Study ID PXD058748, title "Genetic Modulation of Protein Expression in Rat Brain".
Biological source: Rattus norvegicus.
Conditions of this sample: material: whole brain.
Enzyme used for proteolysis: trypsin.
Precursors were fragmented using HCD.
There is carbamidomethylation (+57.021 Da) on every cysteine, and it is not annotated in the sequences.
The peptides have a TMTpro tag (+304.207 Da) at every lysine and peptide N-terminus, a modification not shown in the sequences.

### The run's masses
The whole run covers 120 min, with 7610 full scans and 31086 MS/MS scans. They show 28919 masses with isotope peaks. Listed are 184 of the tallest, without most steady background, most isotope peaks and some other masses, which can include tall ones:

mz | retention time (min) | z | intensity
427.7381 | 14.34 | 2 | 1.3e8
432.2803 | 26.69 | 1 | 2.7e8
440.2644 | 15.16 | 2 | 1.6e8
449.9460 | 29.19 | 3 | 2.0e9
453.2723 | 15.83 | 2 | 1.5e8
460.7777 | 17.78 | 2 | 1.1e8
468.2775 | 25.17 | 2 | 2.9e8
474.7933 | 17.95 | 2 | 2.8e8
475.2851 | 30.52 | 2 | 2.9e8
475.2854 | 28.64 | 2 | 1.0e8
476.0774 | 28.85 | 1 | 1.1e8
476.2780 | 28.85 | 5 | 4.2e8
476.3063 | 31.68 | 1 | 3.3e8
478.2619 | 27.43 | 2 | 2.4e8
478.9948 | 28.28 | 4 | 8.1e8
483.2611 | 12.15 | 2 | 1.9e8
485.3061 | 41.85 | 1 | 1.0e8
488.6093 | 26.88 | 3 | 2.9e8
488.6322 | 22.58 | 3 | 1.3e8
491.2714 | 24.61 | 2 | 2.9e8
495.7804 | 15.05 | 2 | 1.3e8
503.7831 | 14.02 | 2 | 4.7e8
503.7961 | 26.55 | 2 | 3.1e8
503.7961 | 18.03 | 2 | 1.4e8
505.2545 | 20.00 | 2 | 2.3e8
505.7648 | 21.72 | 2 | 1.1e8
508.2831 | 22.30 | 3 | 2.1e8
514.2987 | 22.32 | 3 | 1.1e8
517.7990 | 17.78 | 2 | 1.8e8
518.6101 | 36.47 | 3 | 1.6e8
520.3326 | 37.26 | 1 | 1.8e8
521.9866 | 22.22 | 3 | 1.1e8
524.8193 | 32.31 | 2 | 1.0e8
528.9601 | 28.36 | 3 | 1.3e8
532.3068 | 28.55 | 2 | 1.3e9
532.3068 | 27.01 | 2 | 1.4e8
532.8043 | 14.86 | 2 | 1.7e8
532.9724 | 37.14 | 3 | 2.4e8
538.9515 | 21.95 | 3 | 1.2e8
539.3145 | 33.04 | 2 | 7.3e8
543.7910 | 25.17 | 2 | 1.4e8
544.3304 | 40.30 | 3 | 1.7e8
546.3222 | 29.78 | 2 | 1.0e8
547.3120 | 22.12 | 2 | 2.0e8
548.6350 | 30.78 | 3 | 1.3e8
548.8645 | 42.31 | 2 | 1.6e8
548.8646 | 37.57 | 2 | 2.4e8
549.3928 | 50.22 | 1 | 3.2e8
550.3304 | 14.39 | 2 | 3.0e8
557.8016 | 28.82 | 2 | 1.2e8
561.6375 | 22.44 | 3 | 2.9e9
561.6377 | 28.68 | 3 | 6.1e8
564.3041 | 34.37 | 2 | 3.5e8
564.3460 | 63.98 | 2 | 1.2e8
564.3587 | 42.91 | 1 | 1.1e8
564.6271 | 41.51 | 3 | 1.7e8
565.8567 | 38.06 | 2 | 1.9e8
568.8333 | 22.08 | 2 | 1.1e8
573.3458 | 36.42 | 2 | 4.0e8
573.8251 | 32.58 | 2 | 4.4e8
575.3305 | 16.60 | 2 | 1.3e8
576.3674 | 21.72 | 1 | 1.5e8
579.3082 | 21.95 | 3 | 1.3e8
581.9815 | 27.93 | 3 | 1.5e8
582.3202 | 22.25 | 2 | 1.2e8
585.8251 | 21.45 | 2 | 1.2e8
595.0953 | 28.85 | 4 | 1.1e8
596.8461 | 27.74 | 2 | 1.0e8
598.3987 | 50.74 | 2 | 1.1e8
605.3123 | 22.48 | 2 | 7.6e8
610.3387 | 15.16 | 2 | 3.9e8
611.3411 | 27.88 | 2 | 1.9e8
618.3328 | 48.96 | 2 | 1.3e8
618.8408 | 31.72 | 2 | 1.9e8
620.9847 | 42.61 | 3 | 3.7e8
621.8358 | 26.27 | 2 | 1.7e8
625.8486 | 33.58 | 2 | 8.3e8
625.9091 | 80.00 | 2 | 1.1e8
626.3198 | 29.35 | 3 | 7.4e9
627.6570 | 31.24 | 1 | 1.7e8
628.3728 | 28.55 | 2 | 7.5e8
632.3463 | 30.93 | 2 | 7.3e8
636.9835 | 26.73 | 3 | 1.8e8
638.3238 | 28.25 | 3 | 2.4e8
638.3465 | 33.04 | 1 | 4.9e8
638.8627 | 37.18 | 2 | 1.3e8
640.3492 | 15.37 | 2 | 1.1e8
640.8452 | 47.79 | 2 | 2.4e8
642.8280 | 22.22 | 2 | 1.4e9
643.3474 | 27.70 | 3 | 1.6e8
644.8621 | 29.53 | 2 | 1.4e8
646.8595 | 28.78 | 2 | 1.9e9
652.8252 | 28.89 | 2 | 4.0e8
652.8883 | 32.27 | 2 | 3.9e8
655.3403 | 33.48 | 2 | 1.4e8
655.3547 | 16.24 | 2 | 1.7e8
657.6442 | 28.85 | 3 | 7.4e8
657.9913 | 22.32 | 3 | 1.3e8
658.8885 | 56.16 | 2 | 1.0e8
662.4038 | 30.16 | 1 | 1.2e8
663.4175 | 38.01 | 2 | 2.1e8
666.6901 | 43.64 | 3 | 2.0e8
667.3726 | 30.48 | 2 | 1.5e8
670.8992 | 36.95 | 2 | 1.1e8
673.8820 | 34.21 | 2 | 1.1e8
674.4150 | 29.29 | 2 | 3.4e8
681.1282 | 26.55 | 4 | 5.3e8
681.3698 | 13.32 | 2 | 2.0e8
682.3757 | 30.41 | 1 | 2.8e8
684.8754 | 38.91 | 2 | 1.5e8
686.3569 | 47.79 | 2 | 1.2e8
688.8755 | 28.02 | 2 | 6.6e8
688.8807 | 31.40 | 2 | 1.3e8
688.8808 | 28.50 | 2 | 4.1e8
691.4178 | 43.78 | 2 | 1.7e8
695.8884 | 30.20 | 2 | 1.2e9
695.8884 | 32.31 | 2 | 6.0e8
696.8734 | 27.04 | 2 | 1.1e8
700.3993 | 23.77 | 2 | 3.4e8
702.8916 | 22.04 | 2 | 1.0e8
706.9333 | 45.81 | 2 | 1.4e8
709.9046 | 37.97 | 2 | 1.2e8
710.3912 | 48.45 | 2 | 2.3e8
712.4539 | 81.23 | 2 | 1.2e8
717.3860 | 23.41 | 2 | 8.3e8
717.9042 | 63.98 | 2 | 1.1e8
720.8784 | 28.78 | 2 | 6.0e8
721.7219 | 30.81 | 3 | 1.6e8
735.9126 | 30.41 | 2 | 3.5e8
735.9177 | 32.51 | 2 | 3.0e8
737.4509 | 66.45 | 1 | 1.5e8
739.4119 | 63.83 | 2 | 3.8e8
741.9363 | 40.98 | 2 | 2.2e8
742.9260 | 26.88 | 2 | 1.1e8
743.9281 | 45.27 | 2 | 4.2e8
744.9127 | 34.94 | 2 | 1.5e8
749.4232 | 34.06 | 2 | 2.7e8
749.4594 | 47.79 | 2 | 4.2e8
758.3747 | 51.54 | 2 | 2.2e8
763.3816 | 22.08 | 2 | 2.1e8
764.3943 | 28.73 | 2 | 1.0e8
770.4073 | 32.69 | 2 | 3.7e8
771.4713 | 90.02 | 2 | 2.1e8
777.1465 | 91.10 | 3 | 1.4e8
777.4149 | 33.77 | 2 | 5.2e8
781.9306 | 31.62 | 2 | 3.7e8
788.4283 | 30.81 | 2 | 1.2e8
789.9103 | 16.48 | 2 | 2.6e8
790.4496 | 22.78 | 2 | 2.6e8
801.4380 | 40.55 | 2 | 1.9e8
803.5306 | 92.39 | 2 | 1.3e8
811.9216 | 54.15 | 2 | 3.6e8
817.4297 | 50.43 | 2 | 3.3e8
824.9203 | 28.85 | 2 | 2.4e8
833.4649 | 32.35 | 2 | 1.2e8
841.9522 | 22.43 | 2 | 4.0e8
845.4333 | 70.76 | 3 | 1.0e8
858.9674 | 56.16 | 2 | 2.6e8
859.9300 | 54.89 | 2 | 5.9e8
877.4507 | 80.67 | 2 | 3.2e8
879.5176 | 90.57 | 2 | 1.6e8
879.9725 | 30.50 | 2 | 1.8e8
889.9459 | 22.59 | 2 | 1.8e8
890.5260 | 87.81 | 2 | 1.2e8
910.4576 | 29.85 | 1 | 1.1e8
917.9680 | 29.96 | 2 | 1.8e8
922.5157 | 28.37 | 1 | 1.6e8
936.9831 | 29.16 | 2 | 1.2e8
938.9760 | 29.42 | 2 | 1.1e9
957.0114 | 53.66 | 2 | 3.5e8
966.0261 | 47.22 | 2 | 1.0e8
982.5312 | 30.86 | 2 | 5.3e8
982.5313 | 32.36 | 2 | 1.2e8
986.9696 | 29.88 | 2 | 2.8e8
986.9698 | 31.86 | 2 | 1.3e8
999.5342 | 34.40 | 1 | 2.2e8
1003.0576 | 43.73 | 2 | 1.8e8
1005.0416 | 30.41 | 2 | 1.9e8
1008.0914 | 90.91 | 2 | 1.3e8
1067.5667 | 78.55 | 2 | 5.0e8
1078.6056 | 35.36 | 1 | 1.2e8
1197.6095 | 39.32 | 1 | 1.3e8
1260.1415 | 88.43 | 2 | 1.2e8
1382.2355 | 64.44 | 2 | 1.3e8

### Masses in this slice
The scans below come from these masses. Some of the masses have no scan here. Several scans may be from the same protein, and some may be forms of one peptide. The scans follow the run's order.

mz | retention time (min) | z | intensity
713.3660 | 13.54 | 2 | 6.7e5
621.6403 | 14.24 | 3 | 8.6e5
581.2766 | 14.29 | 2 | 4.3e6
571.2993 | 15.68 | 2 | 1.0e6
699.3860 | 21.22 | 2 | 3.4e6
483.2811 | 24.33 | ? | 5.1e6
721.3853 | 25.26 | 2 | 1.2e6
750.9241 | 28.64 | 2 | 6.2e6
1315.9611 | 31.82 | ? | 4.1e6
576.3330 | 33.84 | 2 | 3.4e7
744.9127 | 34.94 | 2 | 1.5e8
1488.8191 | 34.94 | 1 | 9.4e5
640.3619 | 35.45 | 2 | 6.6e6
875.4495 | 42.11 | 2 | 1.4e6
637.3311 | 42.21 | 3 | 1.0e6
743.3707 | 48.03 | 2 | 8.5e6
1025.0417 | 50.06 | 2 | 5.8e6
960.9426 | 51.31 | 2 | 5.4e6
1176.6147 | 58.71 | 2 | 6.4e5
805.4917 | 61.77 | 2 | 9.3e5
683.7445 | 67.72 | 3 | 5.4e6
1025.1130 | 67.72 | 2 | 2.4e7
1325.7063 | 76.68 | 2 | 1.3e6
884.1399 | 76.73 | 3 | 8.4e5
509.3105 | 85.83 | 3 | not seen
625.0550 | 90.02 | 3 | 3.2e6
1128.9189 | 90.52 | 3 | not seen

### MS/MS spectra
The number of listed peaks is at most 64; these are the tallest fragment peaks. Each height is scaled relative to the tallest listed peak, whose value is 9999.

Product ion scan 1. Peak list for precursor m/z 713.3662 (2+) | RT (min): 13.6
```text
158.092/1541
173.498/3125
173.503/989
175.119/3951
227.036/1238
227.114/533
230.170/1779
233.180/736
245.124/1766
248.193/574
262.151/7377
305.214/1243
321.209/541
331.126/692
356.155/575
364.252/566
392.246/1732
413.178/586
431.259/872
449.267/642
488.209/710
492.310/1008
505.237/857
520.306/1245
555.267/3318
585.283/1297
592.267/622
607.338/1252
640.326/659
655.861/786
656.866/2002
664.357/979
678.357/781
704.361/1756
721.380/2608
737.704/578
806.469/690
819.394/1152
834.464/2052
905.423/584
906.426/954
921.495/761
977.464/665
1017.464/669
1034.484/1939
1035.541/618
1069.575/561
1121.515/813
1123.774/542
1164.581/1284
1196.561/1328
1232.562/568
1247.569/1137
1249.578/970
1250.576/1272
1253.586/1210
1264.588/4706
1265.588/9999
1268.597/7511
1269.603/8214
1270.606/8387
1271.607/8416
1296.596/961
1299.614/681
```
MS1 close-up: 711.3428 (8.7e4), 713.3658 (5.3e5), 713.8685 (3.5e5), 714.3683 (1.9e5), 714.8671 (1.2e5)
First choice: SGASGGLSGGESR
Conf.: almost certain
Source protein: Centromere protein V (Cenpv, D4A9A3)
Peak assignments: {"175.119": "y1", "262.151": "y2", "505.237": "y5", "592.267": "y6", "819.394": "y9", "906.426": "y10", "977.464": "y11", "1034.484": "y12", "392.246": "b1", "449.267": "b2", "520.306": "b3", "607.338": "b4", "664.357": "b5", "721.380": "b6", "834.464": "b7", "921.495": "b8", "1035.541": "b10", "1164.581": "b11", "158.092": "y1-NH3", "245.124": "y2-NH3", "488.209": "y5-NH3", "1017.464": "y12-NH3", "431.259": "b2-H2O", "364.252": "a1", "492.310": "a3", "806.469": "a7", "704.361": "precursor-H2O^2", "331.126": "int. SGGE", "305.214": "tag ion"}

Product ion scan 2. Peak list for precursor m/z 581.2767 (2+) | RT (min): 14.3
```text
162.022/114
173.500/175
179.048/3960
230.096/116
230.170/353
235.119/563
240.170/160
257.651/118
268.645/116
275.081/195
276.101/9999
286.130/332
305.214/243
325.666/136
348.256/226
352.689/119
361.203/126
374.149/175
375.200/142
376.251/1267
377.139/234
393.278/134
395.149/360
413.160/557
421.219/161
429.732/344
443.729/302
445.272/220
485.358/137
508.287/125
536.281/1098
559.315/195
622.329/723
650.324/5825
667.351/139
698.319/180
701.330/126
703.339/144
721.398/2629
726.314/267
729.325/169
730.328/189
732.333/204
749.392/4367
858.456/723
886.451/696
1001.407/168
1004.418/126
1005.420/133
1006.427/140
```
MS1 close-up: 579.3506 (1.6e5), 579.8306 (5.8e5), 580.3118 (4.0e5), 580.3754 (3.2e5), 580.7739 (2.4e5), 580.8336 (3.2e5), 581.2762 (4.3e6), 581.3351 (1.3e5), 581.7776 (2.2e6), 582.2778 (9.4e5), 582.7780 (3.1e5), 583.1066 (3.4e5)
First choice: ACNVHPC
Conf.: almost certain
Source protein: Spondin-1 (Spon1, P35446)
Peak assignments: {"179.048": "y1", "276.101": "y2", "413.160": "y3", "376.251": "b1", "536.281": "b2", "650.324": "b3", "749.392": "b4", "886.451": "b5", "443.729": "b5^2", "395.149": "y3-H2O", "348.256": "a1", "508.287": "a2", "622.329": "a3", "721.398": "a4", "858.456": "a5", "235.119": "int. HP", "275.081": "int. CN", "374.149": "int. CNV", "305.214": "tag ion"}

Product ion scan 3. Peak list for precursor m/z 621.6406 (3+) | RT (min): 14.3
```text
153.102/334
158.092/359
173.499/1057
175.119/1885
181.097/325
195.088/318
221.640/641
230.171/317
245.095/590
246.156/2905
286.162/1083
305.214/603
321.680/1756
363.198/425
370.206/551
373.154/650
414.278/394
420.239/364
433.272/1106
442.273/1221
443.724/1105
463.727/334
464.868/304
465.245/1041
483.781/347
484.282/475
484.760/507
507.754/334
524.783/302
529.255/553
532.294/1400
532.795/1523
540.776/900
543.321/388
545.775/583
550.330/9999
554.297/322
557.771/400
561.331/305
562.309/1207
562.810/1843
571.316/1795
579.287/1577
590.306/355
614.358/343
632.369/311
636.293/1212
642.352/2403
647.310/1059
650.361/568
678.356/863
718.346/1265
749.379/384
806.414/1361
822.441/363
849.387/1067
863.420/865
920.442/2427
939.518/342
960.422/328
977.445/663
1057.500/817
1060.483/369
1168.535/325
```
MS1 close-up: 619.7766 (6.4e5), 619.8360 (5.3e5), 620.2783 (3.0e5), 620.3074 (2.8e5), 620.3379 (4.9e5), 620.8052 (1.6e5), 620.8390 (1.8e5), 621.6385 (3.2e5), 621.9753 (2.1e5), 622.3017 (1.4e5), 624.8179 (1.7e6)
First choice: CNVQHGNLGSETSR
Conf.: almost certain
Source protein: G protein-activated inward rectifier potassium channel 1 (Kcnj3, P63251)
Peak assignments: {"175.119": "y1", "363.198": "y3", "636.293": "y6", "749.379": "y7", "863.420": "y8", "920.442": "y9", "1057.500": "y10", "529.255": "y10^2", "465.245": "b1", "579.287": "b2", "678.356": "b3", "806.414": "b4", "557.771": "b7^2", "158.092": "y1-NH3", "1168.535": "y11-NH3", "463.727": "b5-NH3^2", "650.361": "a3", "305.214": "tag ion"}

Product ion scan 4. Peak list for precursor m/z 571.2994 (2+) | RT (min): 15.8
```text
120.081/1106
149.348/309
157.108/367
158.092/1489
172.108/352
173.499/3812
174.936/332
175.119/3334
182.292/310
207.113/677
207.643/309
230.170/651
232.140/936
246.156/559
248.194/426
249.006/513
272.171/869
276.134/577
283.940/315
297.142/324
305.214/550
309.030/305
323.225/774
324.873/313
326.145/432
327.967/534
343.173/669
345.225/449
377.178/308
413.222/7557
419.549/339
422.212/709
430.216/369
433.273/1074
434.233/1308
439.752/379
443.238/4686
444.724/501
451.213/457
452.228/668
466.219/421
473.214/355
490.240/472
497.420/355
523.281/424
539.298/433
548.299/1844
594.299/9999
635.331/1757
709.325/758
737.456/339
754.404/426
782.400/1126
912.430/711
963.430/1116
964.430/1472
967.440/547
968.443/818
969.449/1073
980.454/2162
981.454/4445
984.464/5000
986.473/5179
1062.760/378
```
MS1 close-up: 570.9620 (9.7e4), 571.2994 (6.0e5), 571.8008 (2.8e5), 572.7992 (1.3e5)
First choice: QDSFQGR
Conf.: highly likely
Source protein: Phosphatase and actin regulator 3 (Phactr3, Q6RFY2)
Peak assignments: {"175.119": "y1", "232.140": "y2", "594.299": "y5", "709.325": "y6", "433.273": "b1", "548.299": "b2", "635.331": "b3", "782.400": "b4", "157.108": "y1-H2O", "158.092": "y1-NH3", "343.173": "y3-NH3", "490.240": "y4-NH3", "754.404": "a4", "120.081": "F immonium", "305.214": "tag ion"}

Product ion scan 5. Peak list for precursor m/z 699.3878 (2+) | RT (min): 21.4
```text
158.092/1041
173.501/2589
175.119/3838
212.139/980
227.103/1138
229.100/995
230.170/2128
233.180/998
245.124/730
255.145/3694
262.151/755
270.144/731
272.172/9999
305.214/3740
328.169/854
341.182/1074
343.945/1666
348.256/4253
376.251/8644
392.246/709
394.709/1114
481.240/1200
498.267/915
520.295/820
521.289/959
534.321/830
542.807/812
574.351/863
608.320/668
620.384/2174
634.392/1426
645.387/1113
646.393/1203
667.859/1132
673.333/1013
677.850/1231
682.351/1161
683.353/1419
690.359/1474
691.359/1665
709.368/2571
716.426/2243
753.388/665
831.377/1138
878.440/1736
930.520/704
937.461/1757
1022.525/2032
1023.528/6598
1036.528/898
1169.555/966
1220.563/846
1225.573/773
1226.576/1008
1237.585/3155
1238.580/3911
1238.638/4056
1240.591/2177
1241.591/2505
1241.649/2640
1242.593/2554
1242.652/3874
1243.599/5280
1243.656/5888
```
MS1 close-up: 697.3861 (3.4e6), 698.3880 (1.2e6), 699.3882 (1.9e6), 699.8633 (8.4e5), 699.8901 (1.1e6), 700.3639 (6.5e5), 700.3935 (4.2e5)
First choice: APTAAPSPEPR
Conf.: almost certain
Source protein: Scaffold attachment factor B1 (Safb, O88453)
Peak assignments: {"175.119": "y1", "272.172": "y2", "498.267": "y4", "682.351": "y6", "753.388": "y7", "1022.525": "y10", "376.251": "b1", "574.351": "b3", "645.387": "b4", "716.426": "b5", "158.092": "y1-NH3", "255.145": "y2-NH3", "481.240": "y4-NH3", "348.256": "a1", "270.144": "int. PTA", "341.182": "int. PTAA", "305.214": "tag ion"}

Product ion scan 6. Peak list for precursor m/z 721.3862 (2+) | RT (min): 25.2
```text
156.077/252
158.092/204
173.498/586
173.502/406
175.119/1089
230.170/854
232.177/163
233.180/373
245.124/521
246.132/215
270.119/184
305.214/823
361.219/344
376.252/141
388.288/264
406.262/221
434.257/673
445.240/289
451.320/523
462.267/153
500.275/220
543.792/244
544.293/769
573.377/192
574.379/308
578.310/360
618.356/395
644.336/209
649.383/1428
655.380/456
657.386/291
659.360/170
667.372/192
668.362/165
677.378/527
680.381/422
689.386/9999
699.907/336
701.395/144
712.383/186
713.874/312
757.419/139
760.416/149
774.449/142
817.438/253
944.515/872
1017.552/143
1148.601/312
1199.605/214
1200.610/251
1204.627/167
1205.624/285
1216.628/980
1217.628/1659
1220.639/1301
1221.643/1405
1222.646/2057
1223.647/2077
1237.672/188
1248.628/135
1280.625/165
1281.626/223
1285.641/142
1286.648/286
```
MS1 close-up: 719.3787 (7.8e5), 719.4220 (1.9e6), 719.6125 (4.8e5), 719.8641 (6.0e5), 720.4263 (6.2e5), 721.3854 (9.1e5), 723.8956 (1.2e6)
First choice: EGSVM[+15.9949]GVTVSR
Conf.: highly likely
Source protein: Disco-interacting protein 2 homolog B (Dip2b, A0ABK0M0J6)
Peak assignments: {"175.119": "y1", "361.219": "y3", "462.267": "y4", "618.356": "y6", "434.257": "b1", "578.310": "b3", "677.378": "b4", "158.092": "y1-NH3", "245.124": "y2-NH3", "445.240": "y4-NH3", "701.395": "y7-CH4SO", "944.515": "y10-CH4SO", "760.416": "b5-CH4SO", "817.438": "b6-CH4SO", "1017.552": "b8-CH4SO", "406.262": "a1", "649.383": "a4", "689.386": "precursor-CH4SO^2", "712.383": "precursor-H2O^2", "305.214": "tag ion"}

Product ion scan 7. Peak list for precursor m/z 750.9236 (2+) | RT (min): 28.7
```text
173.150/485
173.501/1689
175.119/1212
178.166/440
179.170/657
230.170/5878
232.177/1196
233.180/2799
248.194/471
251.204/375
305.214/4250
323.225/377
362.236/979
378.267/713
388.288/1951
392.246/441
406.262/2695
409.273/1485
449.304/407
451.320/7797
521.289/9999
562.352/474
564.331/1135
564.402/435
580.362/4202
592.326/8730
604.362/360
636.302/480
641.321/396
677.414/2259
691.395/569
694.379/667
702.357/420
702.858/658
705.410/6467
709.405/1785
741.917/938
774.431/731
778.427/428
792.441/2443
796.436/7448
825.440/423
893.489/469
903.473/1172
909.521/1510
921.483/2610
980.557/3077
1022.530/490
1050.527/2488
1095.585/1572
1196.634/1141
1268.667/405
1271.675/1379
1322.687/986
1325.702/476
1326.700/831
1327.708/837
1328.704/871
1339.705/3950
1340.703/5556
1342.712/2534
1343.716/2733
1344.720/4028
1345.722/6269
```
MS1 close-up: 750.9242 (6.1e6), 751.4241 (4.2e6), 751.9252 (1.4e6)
First choice: TDAISEEK
Conf.: almost certain
Source protein: small monomeric GTPase (Sar1a, A0A8I5ZTV6)
Peak assignments: {"451.320": "y1", "580.362": "y2", "709.405": "y3", "796.436": "y4", "909.521": "y5", "980.557": "y6", "1095.585": "y7", "406.262": "b1", "521.289": "b2", "592.326": "b3", "705.410": "b4", "792.441": "b5", "921.483": "b6", "1050.527": "b7", "562.352": "y2-H2O", "691.395": "y3-H2O", "778.427": "y4-H2O", "774.431": "b5-H2O", "903.473": "b6-H2O", "378.267": "a1", "564.331": "a3", "677.414": "a4", "893.489": "a6", "1022.530": "a7", "741.917": "precursor-H2O^2", "305.214": "tag ion"}

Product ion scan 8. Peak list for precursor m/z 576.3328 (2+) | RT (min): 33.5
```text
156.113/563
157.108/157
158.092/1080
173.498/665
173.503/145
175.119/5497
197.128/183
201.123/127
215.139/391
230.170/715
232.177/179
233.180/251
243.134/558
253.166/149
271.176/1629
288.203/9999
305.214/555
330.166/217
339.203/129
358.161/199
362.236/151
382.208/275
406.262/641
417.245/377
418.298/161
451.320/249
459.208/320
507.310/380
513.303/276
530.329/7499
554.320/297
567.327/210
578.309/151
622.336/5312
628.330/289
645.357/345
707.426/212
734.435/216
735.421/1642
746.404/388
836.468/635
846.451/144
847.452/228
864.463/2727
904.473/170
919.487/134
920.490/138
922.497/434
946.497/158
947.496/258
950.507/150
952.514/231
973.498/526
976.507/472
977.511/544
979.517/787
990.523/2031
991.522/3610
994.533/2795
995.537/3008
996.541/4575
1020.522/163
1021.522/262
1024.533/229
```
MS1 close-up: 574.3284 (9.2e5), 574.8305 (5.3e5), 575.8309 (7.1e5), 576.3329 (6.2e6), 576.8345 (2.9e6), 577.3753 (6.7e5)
First choice: TTDLEIR
Conf.: almost certain
Source protein: Catenin delta 2 (Ctnnd2, F1M787)
Peak assignments: {"175.119": "y1", "288.203": "y2", "417.245": "y3", "530.329": "y4", "645.357": "y5", "746.404": "y6", "406.262": "b1", "507.310": "b2", "622.336": "b3", "735.421": "b4", "864.463": "b5", "157.108": "y1-H2O", "158.092": "y1-NH3", "271.176": "y2-NH3", "513.303": "y4-NH3", "628.330": "y5-NH3", "846.451": "b5-H2O", "707.426": "a4", "836.468": "a5", "567.327": "precursor-H2O^2", "215.139": "int. LE-CO", "243.134": "int. LE", "330.166": "int. TDL", "358.161": "int. DLE", "459.208": "int. TDLE", "305.214": "tag ion"}

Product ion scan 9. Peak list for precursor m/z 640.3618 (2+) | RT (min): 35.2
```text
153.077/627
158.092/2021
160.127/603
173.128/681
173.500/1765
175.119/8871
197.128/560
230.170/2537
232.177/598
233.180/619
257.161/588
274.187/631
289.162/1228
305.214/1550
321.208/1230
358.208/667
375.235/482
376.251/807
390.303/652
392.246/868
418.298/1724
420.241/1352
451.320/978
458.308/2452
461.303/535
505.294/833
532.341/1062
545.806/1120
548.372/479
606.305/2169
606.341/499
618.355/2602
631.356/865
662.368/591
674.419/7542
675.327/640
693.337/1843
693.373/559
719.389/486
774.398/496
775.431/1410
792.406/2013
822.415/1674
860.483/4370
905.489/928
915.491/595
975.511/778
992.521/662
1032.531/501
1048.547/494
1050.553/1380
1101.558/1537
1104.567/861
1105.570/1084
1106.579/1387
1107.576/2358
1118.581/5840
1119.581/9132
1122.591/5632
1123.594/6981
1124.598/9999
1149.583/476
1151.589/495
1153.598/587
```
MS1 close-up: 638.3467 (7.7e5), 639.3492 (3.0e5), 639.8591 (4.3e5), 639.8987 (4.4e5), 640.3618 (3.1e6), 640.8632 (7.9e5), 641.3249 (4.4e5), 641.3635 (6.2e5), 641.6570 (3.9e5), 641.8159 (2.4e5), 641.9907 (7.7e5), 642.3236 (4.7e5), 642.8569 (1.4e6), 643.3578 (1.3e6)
First choice: AETSELGLR
Conf.: almost certain
Source protein: Ciliary rootlet coiled-coil, rootletin (Crocc, A0A8I5ZN13)
Peak assignments: {"175.119": "y1", "458.308": "y4", "775.431": "y7", "376.251": "b1", "505.294": "b2", "606.341": "b3", "693.373": "b4", "822.415": "b5", "992.521": "b7", "158.092": "y1-NH3", "631.356": "precursor-H2O^2", "305.214": "tag ion"}

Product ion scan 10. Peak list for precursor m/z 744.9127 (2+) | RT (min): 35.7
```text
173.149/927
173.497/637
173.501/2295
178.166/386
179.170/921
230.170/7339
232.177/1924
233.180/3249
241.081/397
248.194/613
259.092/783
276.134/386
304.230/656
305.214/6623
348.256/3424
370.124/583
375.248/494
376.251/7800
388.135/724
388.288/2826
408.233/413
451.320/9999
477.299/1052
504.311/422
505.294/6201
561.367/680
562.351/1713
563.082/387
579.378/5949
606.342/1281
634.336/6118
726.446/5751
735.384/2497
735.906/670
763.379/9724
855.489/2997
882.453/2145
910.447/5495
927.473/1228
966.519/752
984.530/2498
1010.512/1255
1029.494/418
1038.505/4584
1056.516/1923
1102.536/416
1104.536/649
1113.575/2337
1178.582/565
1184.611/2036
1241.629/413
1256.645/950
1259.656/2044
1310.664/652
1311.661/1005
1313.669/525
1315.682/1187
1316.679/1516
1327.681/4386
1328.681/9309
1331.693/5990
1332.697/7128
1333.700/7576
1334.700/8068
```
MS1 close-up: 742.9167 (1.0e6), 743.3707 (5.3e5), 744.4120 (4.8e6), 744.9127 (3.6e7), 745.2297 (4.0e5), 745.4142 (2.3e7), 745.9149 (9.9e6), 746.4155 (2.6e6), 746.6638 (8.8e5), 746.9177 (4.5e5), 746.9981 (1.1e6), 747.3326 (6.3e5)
First choice: AEEEFQK
Conf.: almost certain
Source protein: Amphiphysin (Amph, O08838) (or a close relative)
Peak assignments: {"451.320": "y1", "579.378": "y2", "726.446": "y3", "855.489": "y4", "984.530": "y5", "1113.575": "y6", "376.251": "b1", "505.294": "b2", "634.336": "b3", "763.379": "b4", "910.447": "b5", "1038.505": "b6", "561.367": "y2-H2O", "562.351": "y2-NH3", "966.519": "y5-H2O", "348.256": "a1", "477.299": "a2", "606.342": "a3", "735.384": "a4", "882.453": "a5", "1010.512": "a6", "735.906": "precursor-H2O^2", "241.081": "int. EE-H2O", "259.092": "int. EE", "276.134": "int. FQ", "370.124": "int. EEE-H2O", "388.135": "int. EEE", "305.214": "tag ion"}

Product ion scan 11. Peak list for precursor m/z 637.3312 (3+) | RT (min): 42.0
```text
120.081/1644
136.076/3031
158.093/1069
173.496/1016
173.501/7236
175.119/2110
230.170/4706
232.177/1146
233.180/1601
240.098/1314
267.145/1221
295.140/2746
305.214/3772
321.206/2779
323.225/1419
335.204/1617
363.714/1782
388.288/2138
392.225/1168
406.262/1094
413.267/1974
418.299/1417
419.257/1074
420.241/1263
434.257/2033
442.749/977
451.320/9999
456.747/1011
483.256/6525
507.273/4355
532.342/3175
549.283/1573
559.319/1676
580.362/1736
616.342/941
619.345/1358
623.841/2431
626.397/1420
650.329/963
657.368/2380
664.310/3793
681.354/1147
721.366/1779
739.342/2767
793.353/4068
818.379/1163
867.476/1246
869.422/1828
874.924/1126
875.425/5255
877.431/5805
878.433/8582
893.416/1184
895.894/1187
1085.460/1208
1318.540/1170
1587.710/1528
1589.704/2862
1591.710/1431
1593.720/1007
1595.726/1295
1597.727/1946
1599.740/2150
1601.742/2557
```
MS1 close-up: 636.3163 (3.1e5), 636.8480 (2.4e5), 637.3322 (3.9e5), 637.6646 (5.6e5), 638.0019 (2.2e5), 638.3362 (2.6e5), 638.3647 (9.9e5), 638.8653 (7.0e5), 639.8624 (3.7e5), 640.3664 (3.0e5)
First choice: EDDEYEAFRK
Conf.: almost certain
Source protein: SURP and G-patch domain-containing protein 1 (Sugp1, Q68FU8)
Peak assignments: {"451.320": "y1", "413.267": "y4^2", "559.319": "y6^2", "623.841": "y7^2", "681.354": "y8^2", "434.257": "b1", "549.283": "b2", "664.310": "b3", "793.353": "b4", "1085.460": "b6", "406.262": "a1", "120.081": "F immonium", "136.076": "Y immonium", "305.214": "tag ion"}

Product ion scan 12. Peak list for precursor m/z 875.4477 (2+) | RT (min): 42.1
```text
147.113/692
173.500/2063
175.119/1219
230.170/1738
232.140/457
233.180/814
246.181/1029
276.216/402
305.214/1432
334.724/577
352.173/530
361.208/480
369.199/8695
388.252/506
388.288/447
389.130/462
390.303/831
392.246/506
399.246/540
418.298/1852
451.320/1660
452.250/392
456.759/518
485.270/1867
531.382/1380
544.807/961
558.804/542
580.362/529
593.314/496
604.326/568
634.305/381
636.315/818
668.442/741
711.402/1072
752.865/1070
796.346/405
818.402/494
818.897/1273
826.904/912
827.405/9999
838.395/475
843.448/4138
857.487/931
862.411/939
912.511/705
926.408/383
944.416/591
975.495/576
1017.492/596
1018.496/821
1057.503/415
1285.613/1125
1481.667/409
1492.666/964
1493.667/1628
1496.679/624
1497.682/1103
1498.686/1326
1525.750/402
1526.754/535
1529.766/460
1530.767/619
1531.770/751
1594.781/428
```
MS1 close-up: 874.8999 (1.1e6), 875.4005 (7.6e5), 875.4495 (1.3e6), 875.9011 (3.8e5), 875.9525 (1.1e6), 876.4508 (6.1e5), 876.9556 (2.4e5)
First choice: M[+15.9949]TDEEIMEK
Conf.: highly likely
Source protein: Serine/threonine-protein kinase PAK 2 (Pak2, Q64303)
Peak assignments: {"451.320": "y1", "580.362": "y2", "711.402": "y3", "452.250": "b1", "926.408": "b5", "604.326": "b3-CH4SO", "862.411": "b5-CH4SO", "975.495": "b6-CH4SO", "843.448": "precursor-CH4SO^2", "305.214": "tag ion"}

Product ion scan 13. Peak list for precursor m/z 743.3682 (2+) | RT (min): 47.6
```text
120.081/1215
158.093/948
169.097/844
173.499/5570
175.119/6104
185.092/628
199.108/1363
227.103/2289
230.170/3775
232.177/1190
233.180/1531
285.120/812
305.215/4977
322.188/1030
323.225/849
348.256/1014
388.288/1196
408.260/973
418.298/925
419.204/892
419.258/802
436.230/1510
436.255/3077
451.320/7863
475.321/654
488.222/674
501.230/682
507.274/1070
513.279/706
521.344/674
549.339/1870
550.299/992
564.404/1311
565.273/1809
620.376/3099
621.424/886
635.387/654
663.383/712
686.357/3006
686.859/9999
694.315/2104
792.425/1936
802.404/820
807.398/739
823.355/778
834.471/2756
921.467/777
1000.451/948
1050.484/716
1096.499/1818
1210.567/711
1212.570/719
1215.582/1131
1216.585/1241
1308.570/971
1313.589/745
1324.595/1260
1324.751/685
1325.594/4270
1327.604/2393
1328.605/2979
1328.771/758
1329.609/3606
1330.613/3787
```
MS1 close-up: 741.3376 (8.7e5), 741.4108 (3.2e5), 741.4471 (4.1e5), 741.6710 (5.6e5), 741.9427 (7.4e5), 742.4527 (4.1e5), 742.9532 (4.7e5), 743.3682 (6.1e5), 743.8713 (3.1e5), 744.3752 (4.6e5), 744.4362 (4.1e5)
First choice: MNIEEENFR
Conf.: almost certain
Source protein: Zinc finger CCCH domain-containing protein 14 (Zc3h14, Q7TMD5)
Peak assignments: {"175.119": "y1", "322.188": "y2", "436.230": "y3", "565.273": "y4", "694.315": "y5", "823.355": "y6", "1050.484": "y8", "436.255": "b1", "550.299": "b2", "663.383": "b3", "792.425": "b4", "921.467": "b5", "158.093": "y1-NH3", "419.204": "y3-NH3", "408.260": "a1", "635.387": "a3", "120.081": "F immonium", "305.215": "tag ion"}

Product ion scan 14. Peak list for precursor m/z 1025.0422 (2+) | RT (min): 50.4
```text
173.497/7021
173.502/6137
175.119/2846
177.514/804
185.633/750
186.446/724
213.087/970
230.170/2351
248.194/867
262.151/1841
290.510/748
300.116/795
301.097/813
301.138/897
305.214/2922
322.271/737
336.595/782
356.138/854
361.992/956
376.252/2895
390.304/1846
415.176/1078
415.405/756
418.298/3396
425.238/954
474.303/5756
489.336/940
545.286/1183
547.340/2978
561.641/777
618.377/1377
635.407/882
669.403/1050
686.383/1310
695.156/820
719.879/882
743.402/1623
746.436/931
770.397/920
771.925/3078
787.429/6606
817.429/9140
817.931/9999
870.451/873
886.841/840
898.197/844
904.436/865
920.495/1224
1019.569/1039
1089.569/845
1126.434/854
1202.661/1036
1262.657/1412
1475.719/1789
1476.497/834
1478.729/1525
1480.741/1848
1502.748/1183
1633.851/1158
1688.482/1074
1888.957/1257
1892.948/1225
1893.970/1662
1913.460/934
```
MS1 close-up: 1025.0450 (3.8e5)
First choice: LEAQSSVQDTPDIVSR
Conf.: almost certain
Source protein: Phosphofurin acidic cluster sorting protein 2 (Pacs2, D3ZJG4)
Peak assignments: {"175.119": "y1", "262.151": "y2", "474.303": "y4", "686.383": "y6", "787.429": "y7", "1502.748": "y14", "418.298": "b1", "547.340": "b2", "618.377": "b3", "746.436": "b4", "920.495": "b6", "1019.569": "b7", "1262.657": "b9", "770.397": "y7-NH3", "390.304": "a1", "425.238": "int. PDIV", "305.214": "tag ion"}

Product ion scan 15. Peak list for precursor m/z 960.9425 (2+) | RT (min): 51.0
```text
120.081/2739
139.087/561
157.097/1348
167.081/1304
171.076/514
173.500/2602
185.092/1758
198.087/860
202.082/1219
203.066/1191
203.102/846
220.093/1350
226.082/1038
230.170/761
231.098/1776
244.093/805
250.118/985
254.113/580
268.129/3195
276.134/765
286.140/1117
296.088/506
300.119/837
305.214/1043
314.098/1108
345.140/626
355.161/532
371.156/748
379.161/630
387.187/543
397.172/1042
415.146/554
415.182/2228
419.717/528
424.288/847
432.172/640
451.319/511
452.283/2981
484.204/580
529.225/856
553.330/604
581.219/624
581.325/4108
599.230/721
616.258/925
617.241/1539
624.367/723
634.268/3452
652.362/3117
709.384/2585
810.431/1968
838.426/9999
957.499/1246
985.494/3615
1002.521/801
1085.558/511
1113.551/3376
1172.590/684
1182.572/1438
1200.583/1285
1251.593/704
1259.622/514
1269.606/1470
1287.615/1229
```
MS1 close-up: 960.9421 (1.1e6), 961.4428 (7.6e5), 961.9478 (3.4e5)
First choice: FEAGEFQSSPSTENS
Conf.: almost certain
Source protein: Cytochrome c oxidase assembly factor 6 (Coa6, A0ABK0LE58)
Peak assignments: {"220.093": "y2", "634.268": "y6", "452.283": "b1", "581.325": "b2", "652.362": "b3", "709.384": "b4", "838.426": "b5", "985.494": "b6", "1113.551": "b7", "1200.583": "b8", "1287.615": "b9", "202.082": "y2-H2O", "203.066": "y2-NH3", "432.172": "y4-H2O", "616.258": "y6-H2O", "617.241": "y6-NH3", "1182.572": "b8-H2O", "1269.606": "b9-H2O", "424.288": "a1", "553.330": "a2", "624.367": "a3", "810.431": "a5", "957.499": "a6", "1085.558": "a7", "1172.590": "a8", "1259.622": "a9", "157.097": "int. SP-CO", "167.081": "int. SP-H2O", "185.092": "int. SP", "203.102": "int. TE-CO", "226.082": "int. EN-H2O", "231.098": "int. TE", "244.093": "int. EN", "268.129": "int. PST-H2O", "276.134": "int. FQ", "286.140": "int. PST", "345.140": "int. TEN", "415.182": "int. PSTE", "529.225": "int. PSTEN", "120.081": "F immonium", "305.214": "tag ion"}

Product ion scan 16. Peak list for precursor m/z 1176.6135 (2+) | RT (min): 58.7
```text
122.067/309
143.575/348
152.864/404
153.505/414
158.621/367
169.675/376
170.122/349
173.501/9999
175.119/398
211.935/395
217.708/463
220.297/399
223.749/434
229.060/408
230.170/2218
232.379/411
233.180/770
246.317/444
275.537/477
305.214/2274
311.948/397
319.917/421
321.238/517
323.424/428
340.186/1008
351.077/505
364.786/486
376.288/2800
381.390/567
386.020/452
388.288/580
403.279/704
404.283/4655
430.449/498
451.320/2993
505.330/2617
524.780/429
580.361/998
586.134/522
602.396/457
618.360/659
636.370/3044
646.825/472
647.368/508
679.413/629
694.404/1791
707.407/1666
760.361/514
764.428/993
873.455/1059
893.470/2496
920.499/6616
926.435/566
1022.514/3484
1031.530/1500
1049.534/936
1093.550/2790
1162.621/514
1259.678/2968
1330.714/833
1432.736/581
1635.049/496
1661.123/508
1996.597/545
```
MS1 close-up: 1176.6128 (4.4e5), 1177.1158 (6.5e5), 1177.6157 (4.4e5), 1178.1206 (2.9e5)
First choice: VTMAGEEAPLEPENEK
Conf.: almost certain
Source protein: a variant or close relative of Scaffold attachment factor B1 (Safb, O88453)
Peak assignments: {"451.320": "y1", "580.361": "y2", "694.404": "y3", "920.499": "y5", "1049.534": "y6", "1162.621": "y7", "1259.678": "y8", "1330.714": "y9", "404.283": "b1", "505.330": "b2", "636.370": "b3", "707.407": "b4", "764.428": "b5", "893.470": "b6", "1022.514": "b7", "1093.550": "b8", "1432.736": "b11", "1031.530": "y6-H2O", "618.360": "b3-H2O", "376.288": "a1", "679.413": "a4", "340.186": "int. PLE", "305.214": "tag ion"}

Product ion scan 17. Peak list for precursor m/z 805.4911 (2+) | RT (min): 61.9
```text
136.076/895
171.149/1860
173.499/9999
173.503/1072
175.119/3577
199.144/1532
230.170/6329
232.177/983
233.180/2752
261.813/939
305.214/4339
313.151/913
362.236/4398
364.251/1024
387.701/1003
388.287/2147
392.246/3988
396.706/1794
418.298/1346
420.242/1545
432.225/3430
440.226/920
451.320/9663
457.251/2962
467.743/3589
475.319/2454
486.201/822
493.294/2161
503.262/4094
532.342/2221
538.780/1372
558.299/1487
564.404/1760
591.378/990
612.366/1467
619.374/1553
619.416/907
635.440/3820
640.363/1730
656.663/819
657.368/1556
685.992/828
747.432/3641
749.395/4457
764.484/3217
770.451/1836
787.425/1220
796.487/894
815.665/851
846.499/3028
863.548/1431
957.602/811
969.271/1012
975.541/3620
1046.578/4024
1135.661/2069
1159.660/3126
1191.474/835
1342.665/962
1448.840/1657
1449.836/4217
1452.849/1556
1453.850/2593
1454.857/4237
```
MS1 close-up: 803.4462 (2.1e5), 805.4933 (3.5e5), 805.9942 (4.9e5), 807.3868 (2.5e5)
First choice: GLGSQVEALK
Conf.: almost certain
Source protein: Disco-interacting protein 2 homolog B (Dip2b, A0ABK0M0J6)
Peak assignments: {"451.320": "y1", "564.404": "y2", "635.440": "y3", "764.484": "y4", "863.548": "y5", "1135.661": "y8", "362.236": "b1", "475.319": "b2", "532.342": "b3", "619.374": "b4", "747.432": "b5", "846.499": "b6", "975.541": "b7", "1046.578": "b8", "1159.660": "b9", "591.378": "a4", "796.487": "precursor-H2O^2", "305.214": "tag ion"}

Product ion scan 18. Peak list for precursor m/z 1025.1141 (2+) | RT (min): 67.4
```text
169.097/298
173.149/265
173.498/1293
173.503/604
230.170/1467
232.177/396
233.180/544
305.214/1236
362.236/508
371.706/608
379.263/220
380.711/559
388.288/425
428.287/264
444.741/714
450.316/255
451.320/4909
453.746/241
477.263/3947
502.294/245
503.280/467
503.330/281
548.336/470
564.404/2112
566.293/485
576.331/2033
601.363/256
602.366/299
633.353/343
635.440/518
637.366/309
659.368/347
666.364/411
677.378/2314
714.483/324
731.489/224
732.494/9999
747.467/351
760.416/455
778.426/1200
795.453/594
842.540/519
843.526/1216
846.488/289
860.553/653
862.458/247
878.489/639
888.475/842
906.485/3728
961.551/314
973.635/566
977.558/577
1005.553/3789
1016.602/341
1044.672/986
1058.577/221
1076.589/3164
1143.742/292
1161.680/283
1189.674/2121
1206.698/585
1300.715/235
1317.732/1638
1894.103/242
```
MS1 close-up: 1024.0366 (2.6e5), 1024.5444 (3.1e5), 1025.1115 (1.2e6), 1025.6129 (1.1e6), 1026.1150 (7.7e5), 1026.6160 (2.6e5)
First choice: GDVTTQVALQPALK
Conf.: almost certain
Source protein: Superoxide dismutase [Mn], mitochondrial (Sod2, P07895)
Peak assignments: {"451.320": "y1", "564.404": "y2", "635.440": "y3", "732.494": "y4", "860.553": "y5", "973.635": "y6", "1044.672": "y7", "1143.742": "y8", "362.236": "b1", "477.263": "b2", "576.331": "b3", "677.378": "b4", "778.426": "b5", "906.485": "b6", "1005.553": "b7", "1076.589": "b8", "1189.674": "b9", "1317.732": "b10", "714.483": "y4-H2O", "843.526": "y5-NH3", "659.368": "b4-H2O", "760.416": "b5-H2O", "888.475": "b6-H2O", "1058.577": "b8-H2O", "1300.715": "b10-NH3", "548.336": "a3", "878.489": "a6", "977.558": "a7", "1161.680": "a9", "1016.602": "precursor-NH3^2", "169.097": "int. PA", "305.214": "tag ion"}

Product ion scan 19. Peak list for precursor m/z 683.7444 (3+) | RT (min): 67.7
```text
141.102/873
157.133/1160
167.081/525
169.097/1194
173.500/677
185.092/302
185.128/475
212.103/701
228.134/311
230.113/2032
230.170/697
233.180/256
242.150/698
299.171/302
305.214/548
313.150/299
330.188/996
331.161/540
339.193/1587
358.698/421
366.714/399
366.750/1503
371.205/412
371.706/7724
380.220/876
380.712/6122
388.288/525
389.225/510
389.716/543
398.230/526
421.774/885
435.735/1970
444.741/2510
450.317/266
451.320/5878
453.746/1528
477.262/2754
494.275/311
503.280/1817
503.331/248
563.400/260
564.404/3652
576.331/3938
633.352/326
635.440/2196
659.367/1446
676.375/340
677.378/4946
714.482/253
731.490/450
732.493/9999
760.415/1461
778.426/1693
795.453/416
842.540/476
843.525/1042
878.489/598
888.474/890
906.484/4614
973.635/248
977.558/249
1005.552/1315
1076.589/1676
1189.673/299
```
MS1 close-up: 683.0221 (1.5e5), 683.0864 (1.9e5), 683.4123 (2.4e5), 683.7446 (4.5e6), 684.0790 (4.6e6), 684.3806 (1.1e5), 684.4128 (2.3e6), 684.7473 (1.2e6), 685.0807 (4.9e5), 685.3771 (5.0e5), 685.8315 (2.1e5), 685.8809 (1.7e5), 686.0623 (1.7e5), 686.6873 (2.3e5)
The same neutral mass as scan 18, at another charge and at about the same time. The peaks in common include that scan's b7, b8, b9, y1, y2, y3, y4 and y6.
First choice: GDVTTQVALQPALK
Conf.: almost certain
Source protein: Superoxide dismutase [Mn], mitochondrial (Sod2, P07895)
Peak assignments: {"451.320": "y1", "564.404": "y2", "635.440": "y3", "732.493": "y4", "366.750": "y4^2", "973.635": "y6", "477.262": "b2", "576.331": "b3", "677.378": "b4", "778.426": "b5", "906.484": "b6", "1005.552": "b7", "1076.589": "b8", "1189.673": "b9", "714.482": "y4-H2O", "843.525": "y5-NH3", "659.367": "b4-H2O", "760.415": "b5-H2O", "888.474": "b6-H2O", "878.489": "a6", "977.558": "a7", "141.102": "int. PA-CO", "157.133": "int. AL-CO", "169.097": "int. PA", "185.128": "int. AL", "212.103": "int. TQ-H2O", "228.134": "int. QV", "230.113": "int. TQ", "242.150": "int. LQ", "299.171": "int. QVA", "313.150": "int. TTQ-H2O", "331.161": "int. TTQ", "305.214": "tag ion"}

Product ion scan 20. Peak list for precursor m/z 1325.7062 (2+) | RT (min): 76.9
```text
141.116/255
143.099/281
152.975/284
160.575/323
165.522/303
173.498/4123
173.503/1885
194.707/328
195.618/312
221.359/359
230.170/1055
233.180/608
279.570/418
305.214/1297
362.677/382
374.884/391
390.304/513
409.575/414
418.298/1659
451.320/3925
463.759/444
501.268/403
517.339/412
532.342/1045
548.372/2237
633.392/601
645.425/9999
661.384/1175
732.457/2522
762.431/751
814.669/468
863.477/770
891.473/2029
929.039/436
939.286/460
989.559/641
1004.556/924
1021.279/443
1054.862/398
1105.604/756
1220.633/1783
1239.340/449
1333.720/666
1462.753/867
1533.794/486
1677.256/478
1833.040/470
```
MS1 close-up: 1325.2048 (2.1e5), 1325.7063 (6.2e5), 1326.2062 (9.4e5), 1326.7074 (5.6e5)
First choice: LNETELTDLEAQQESPPK
Conf.: almost certain
Source protein: Solute carrier family 39 member 10 (Slc39a10, D4A517)
Peak assignments: {"451.320": "y1", "548.372": "y2", "645.425": "y3", "732.457": "y4", "989.559": "y6", "418.298": "b1", "532.342": "b2", "661.384": "b3", "762.431": "b4", "891.473": "b5", "1004.556": "b6", "1105.604": "b7", "1220.633": "b8", "1333.720": "b9", "1462.753": "b10", "1533.794": "b11", "390.304": "a1", "633.392": "a3", "863.477": "a5", "305.214": "tag ion"}

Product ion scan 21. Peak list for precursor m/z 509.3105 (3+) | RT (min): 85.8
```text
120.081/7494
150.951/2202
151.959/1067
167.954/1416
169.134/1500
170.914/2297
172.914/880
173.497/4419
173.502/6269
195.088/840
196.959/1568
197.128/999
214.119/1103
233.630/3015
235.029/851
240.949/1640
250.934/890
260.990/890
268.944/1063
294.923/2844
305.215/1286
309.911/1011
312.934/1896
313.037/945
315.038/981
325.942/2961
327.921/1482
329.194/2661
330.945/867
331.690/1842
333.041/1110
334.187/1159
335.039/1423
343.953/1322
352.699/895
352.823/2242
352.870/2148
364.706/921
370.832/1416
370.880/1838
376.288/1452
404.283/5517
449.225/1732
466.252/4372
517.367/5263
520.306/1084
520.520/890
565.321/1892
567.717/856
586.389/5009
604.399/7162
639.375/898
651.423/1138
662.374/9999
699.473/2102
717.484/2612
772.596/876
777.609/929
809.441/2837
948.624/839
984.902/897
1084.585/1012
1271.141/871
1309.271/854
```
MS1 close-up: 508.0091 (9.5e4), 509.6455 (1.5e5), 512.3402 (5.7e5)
First choice: VLSIFPVHGPR
Conf.: almost certain
Source protein: Plexin-B1 (Plxnb1, D3ZDX5)
Peak assignments: {"329.194": "y3", "466.252": "y4", "233.630": "y4^2", "565.321": "y5", "662.374": "y6", "331.690": "y6^2", "809.441": "y7", "404.283": "b1", "517.367": "b2", "604.399": "b3", "717.484": "b4", "449.225": "y4-NH3", "586.389": "b3-H2O", "699.473": "b4-H2O", "376.288": "a1", "169.134": "int. PV-CO", "195.088": "int. HG", "197.128": "int. PV", "334.187": "int. PVH", "120.081": "F immonium", "305.215": "tag ion"}

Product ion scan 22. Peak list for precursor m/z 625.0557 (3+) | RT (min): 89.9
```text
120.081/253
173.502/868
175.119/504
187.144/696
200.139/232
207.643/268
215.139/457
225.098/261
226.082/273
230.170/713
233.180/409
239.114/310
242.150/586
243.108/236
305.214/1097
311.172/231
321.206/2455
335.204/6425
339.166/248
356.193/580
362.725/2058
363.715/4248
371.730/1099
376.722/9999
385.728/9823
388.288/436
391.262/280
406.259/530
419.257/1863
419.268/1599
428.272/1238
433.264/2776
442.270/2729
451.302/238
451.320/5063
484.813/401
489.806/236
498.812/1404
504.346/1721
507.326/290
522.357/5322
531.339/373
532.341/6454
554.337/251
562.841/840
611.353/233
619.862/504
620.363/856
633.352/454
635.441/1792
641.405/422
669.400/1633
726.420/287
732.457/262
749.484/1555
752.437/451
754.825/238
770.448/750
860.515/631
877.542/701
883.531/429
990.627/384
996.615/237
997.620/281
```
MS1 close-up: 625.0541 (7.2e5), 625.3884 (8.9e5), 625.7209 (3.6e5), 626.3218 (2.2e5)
First choice: NIHTLLQNLAK
Conf.: almost certain
Source protein: BDNF/NT-3 growth factors receptor (Ntrk2, Q63604)
Peak assignments: {"451.320": "y1", "522.357": "y2", "635.441": "y3", "749.484": "y4", "877.542": "y5", "990.627": "y6", "419.257": "b1", "532.341": "b2", "669.400": "b3", "335.204": "b3^2", "770.448": "b4", "385.728": "b4^2", "883.531": "b5", "442.270": "b5^2", "996.615": "b6", "498.812": "b6^2", "562.841": "b7^2", "619.862": "b8^2", "732.457": "y4-NH3", "860.515": "y5-NH3", "752.437": "b4-H2O", "376.722": "b4-H2O^2", "433.264": "b5-H2O^2", "489.806": "b6-H2O^2", "611.353": "b8-NH3^2", "391.262": "a1", "504.346": "a2", "641.405": "a3", "187.144": "int. TL-CO", "215.139": "int. TL", "239.114": "int. HT", "242.150": "int. LQ", "243.108": "int. QN", "356.193": "int. LQN", "305.214": "tag ion", "997.620": "b6 13C"}

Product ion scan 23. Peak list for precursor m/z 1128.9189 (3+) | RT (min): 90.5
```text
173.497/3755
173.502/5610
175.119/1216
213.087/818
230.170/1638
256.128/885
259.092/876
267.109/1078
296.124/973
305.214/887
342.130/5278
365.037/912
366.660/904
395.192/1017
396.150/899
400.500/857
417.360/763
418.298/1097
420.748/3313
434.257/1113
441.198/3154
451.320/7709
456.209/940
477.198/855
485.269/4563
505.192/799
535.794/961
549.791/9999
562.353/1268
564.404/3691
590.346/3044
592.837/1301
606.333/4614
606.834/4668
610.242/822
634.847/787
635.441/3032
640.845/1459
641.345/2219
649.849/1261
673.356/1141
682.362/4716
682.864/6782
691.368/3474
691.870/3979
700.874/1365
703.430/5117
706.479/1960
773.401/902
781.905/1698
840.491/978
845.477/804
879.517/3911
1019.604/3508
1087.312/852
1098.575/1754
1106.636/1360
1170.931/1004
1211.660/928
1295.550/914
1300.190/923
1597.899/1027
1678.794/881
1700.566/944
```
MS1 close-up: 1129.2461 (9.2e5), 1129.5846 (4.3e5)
First choice: EGVLHEELSTYPDEVFESPSEAALK
Conf.: almost certain
Source protein: Inactive rhomboid protein 1 (Rhbdf1, Q499S9)
Peak assignments: {"451.320": "y1", "564.404": "y2", "635.441": "y3", "706.479": "y4", "1019.604": "y7", "1106.636": "y8", "434.257": "b1", "590.346": "b3", "703.430": "b4", "840.491": "b5", "420.748": "b5^2", "485.269": "b6^2", "1098.575": "b7", "549.791": "b7^2", "1211.660": "b8", "606.333": "b8^2", "649.849": "b9^2", "781.905": "b11^2", "640.845": "b9-H2O^2", "691.368": "b10-H2O^2", "562.353": "a3", "213.087": "int. PD", "259.092": "int. EE", "267.109": "int. HE", "342.130": "int. PDE", "396.150": "int. HEE", "441.198": "int. PDEV", "456.209": "int. PSEAA", "477.198": "int. TYPD", "505.192": "int. YPDE", "305.214": "tag ion", "606.834": "b8^2 13C", "641.345": "b9-H2O^2 13C", "691.870": "b10-H2O^2 13C"}

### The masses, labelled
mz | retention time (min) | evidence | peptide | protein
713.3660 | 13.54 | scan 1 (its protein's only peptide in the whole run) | SGASGGLSGGESR | Cenpv (rests on one peptide)
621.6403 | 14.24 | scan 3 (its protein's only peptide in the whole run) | CNVQHGNLGSETSR | Kcnj3 (rests on one peptide)
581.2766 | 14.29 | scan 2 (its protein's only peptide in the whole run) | ACNVHPC | Spon1 (rests on one peptide)
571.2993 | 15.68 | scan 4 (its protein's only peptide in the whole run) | QDSFQGR | Phactr3 (rests on one peptide)
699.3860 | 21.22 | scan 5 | APTAAPSPEPR | Safb
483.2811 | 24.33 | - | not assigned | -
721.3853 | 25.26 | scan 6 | EGSVM[+15.9949]GVTVSR | Dip2b
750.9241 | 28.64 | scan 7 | TDAISEEK | Sar1a
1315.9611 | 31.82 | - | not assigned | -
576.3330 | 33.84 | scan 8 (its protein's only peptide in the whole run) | TTDLEIR | Ctnnd2 (rests on one peptide)
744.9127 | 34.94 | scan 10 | AEEEFQK | Amph (or a close relative)
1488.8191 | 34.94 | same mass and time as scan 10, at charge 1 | AEEEFQK | Amph (or a close relative)
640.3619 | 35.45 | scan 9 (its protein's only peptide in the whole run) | AETSELGLR | Crocc (rests on one peptide)
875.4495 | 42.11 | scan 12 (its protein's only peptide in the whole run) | M[+15.9949]TDEEIMEK | Pak2 (rests on one peptide)
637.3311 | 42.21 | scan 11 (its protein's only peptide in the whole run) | EDDEYEAFRK | Sugp1 (rests on one peptide)
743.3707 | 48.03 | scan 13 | MNIEEENFR | Zc3h14
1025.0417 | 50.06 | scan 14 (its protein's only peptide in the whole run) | LEAQSSVQDTPDIVSR | Pacs2 (rests on one peptide)
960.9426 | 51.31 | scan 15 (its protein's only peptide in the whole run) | FEAGEFQSSPSTENS | Coa6 (rests on one peptide)
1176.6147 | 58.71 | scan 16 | VTMAGEEAPLEPENEK | a variant or close relative of Safb
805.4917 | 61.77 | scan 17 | GLGSQVEALK | Dip2b
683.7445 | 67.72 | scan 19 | GDVTTQVALQPALK | Sod2
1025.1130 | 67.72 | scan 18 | GDVTTQVALQPALK | Sod2
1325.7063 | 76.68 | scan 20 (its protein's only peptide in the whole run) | LNETELTDLEAQQESPPK | Slc39a10 (rests on one peptide)
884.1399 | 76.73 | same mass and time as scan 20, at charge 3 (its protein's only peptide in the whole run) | LNETELTDLEAQQESPPK | Slc39a10 (rests on one peptide)
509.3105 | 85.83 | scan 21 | VLSIFPVHGPR | Plxnb1
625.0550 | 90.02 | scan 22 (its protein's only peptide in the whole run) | NIHTLLQNLAK | Ntrk2 (rests on one peptide)
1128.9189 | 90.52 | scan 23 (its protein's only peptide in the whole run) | EGVLHEELSTYPDEVFESPSEAALK | Rhbdf1 (rests on one peptide)

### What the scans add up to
- Scans 5 and 16: 2 peptides of Scaffold attachment factor B1 (Safb, O88453) or of its close relatives.
- Scans 6 and 17: 2 peptides of Disco-interacting protein 2 homolog B (Dip2b, A0ABK0M0J6). These scans cover residues 520-530 and 1303-1312 of its 1618 residues.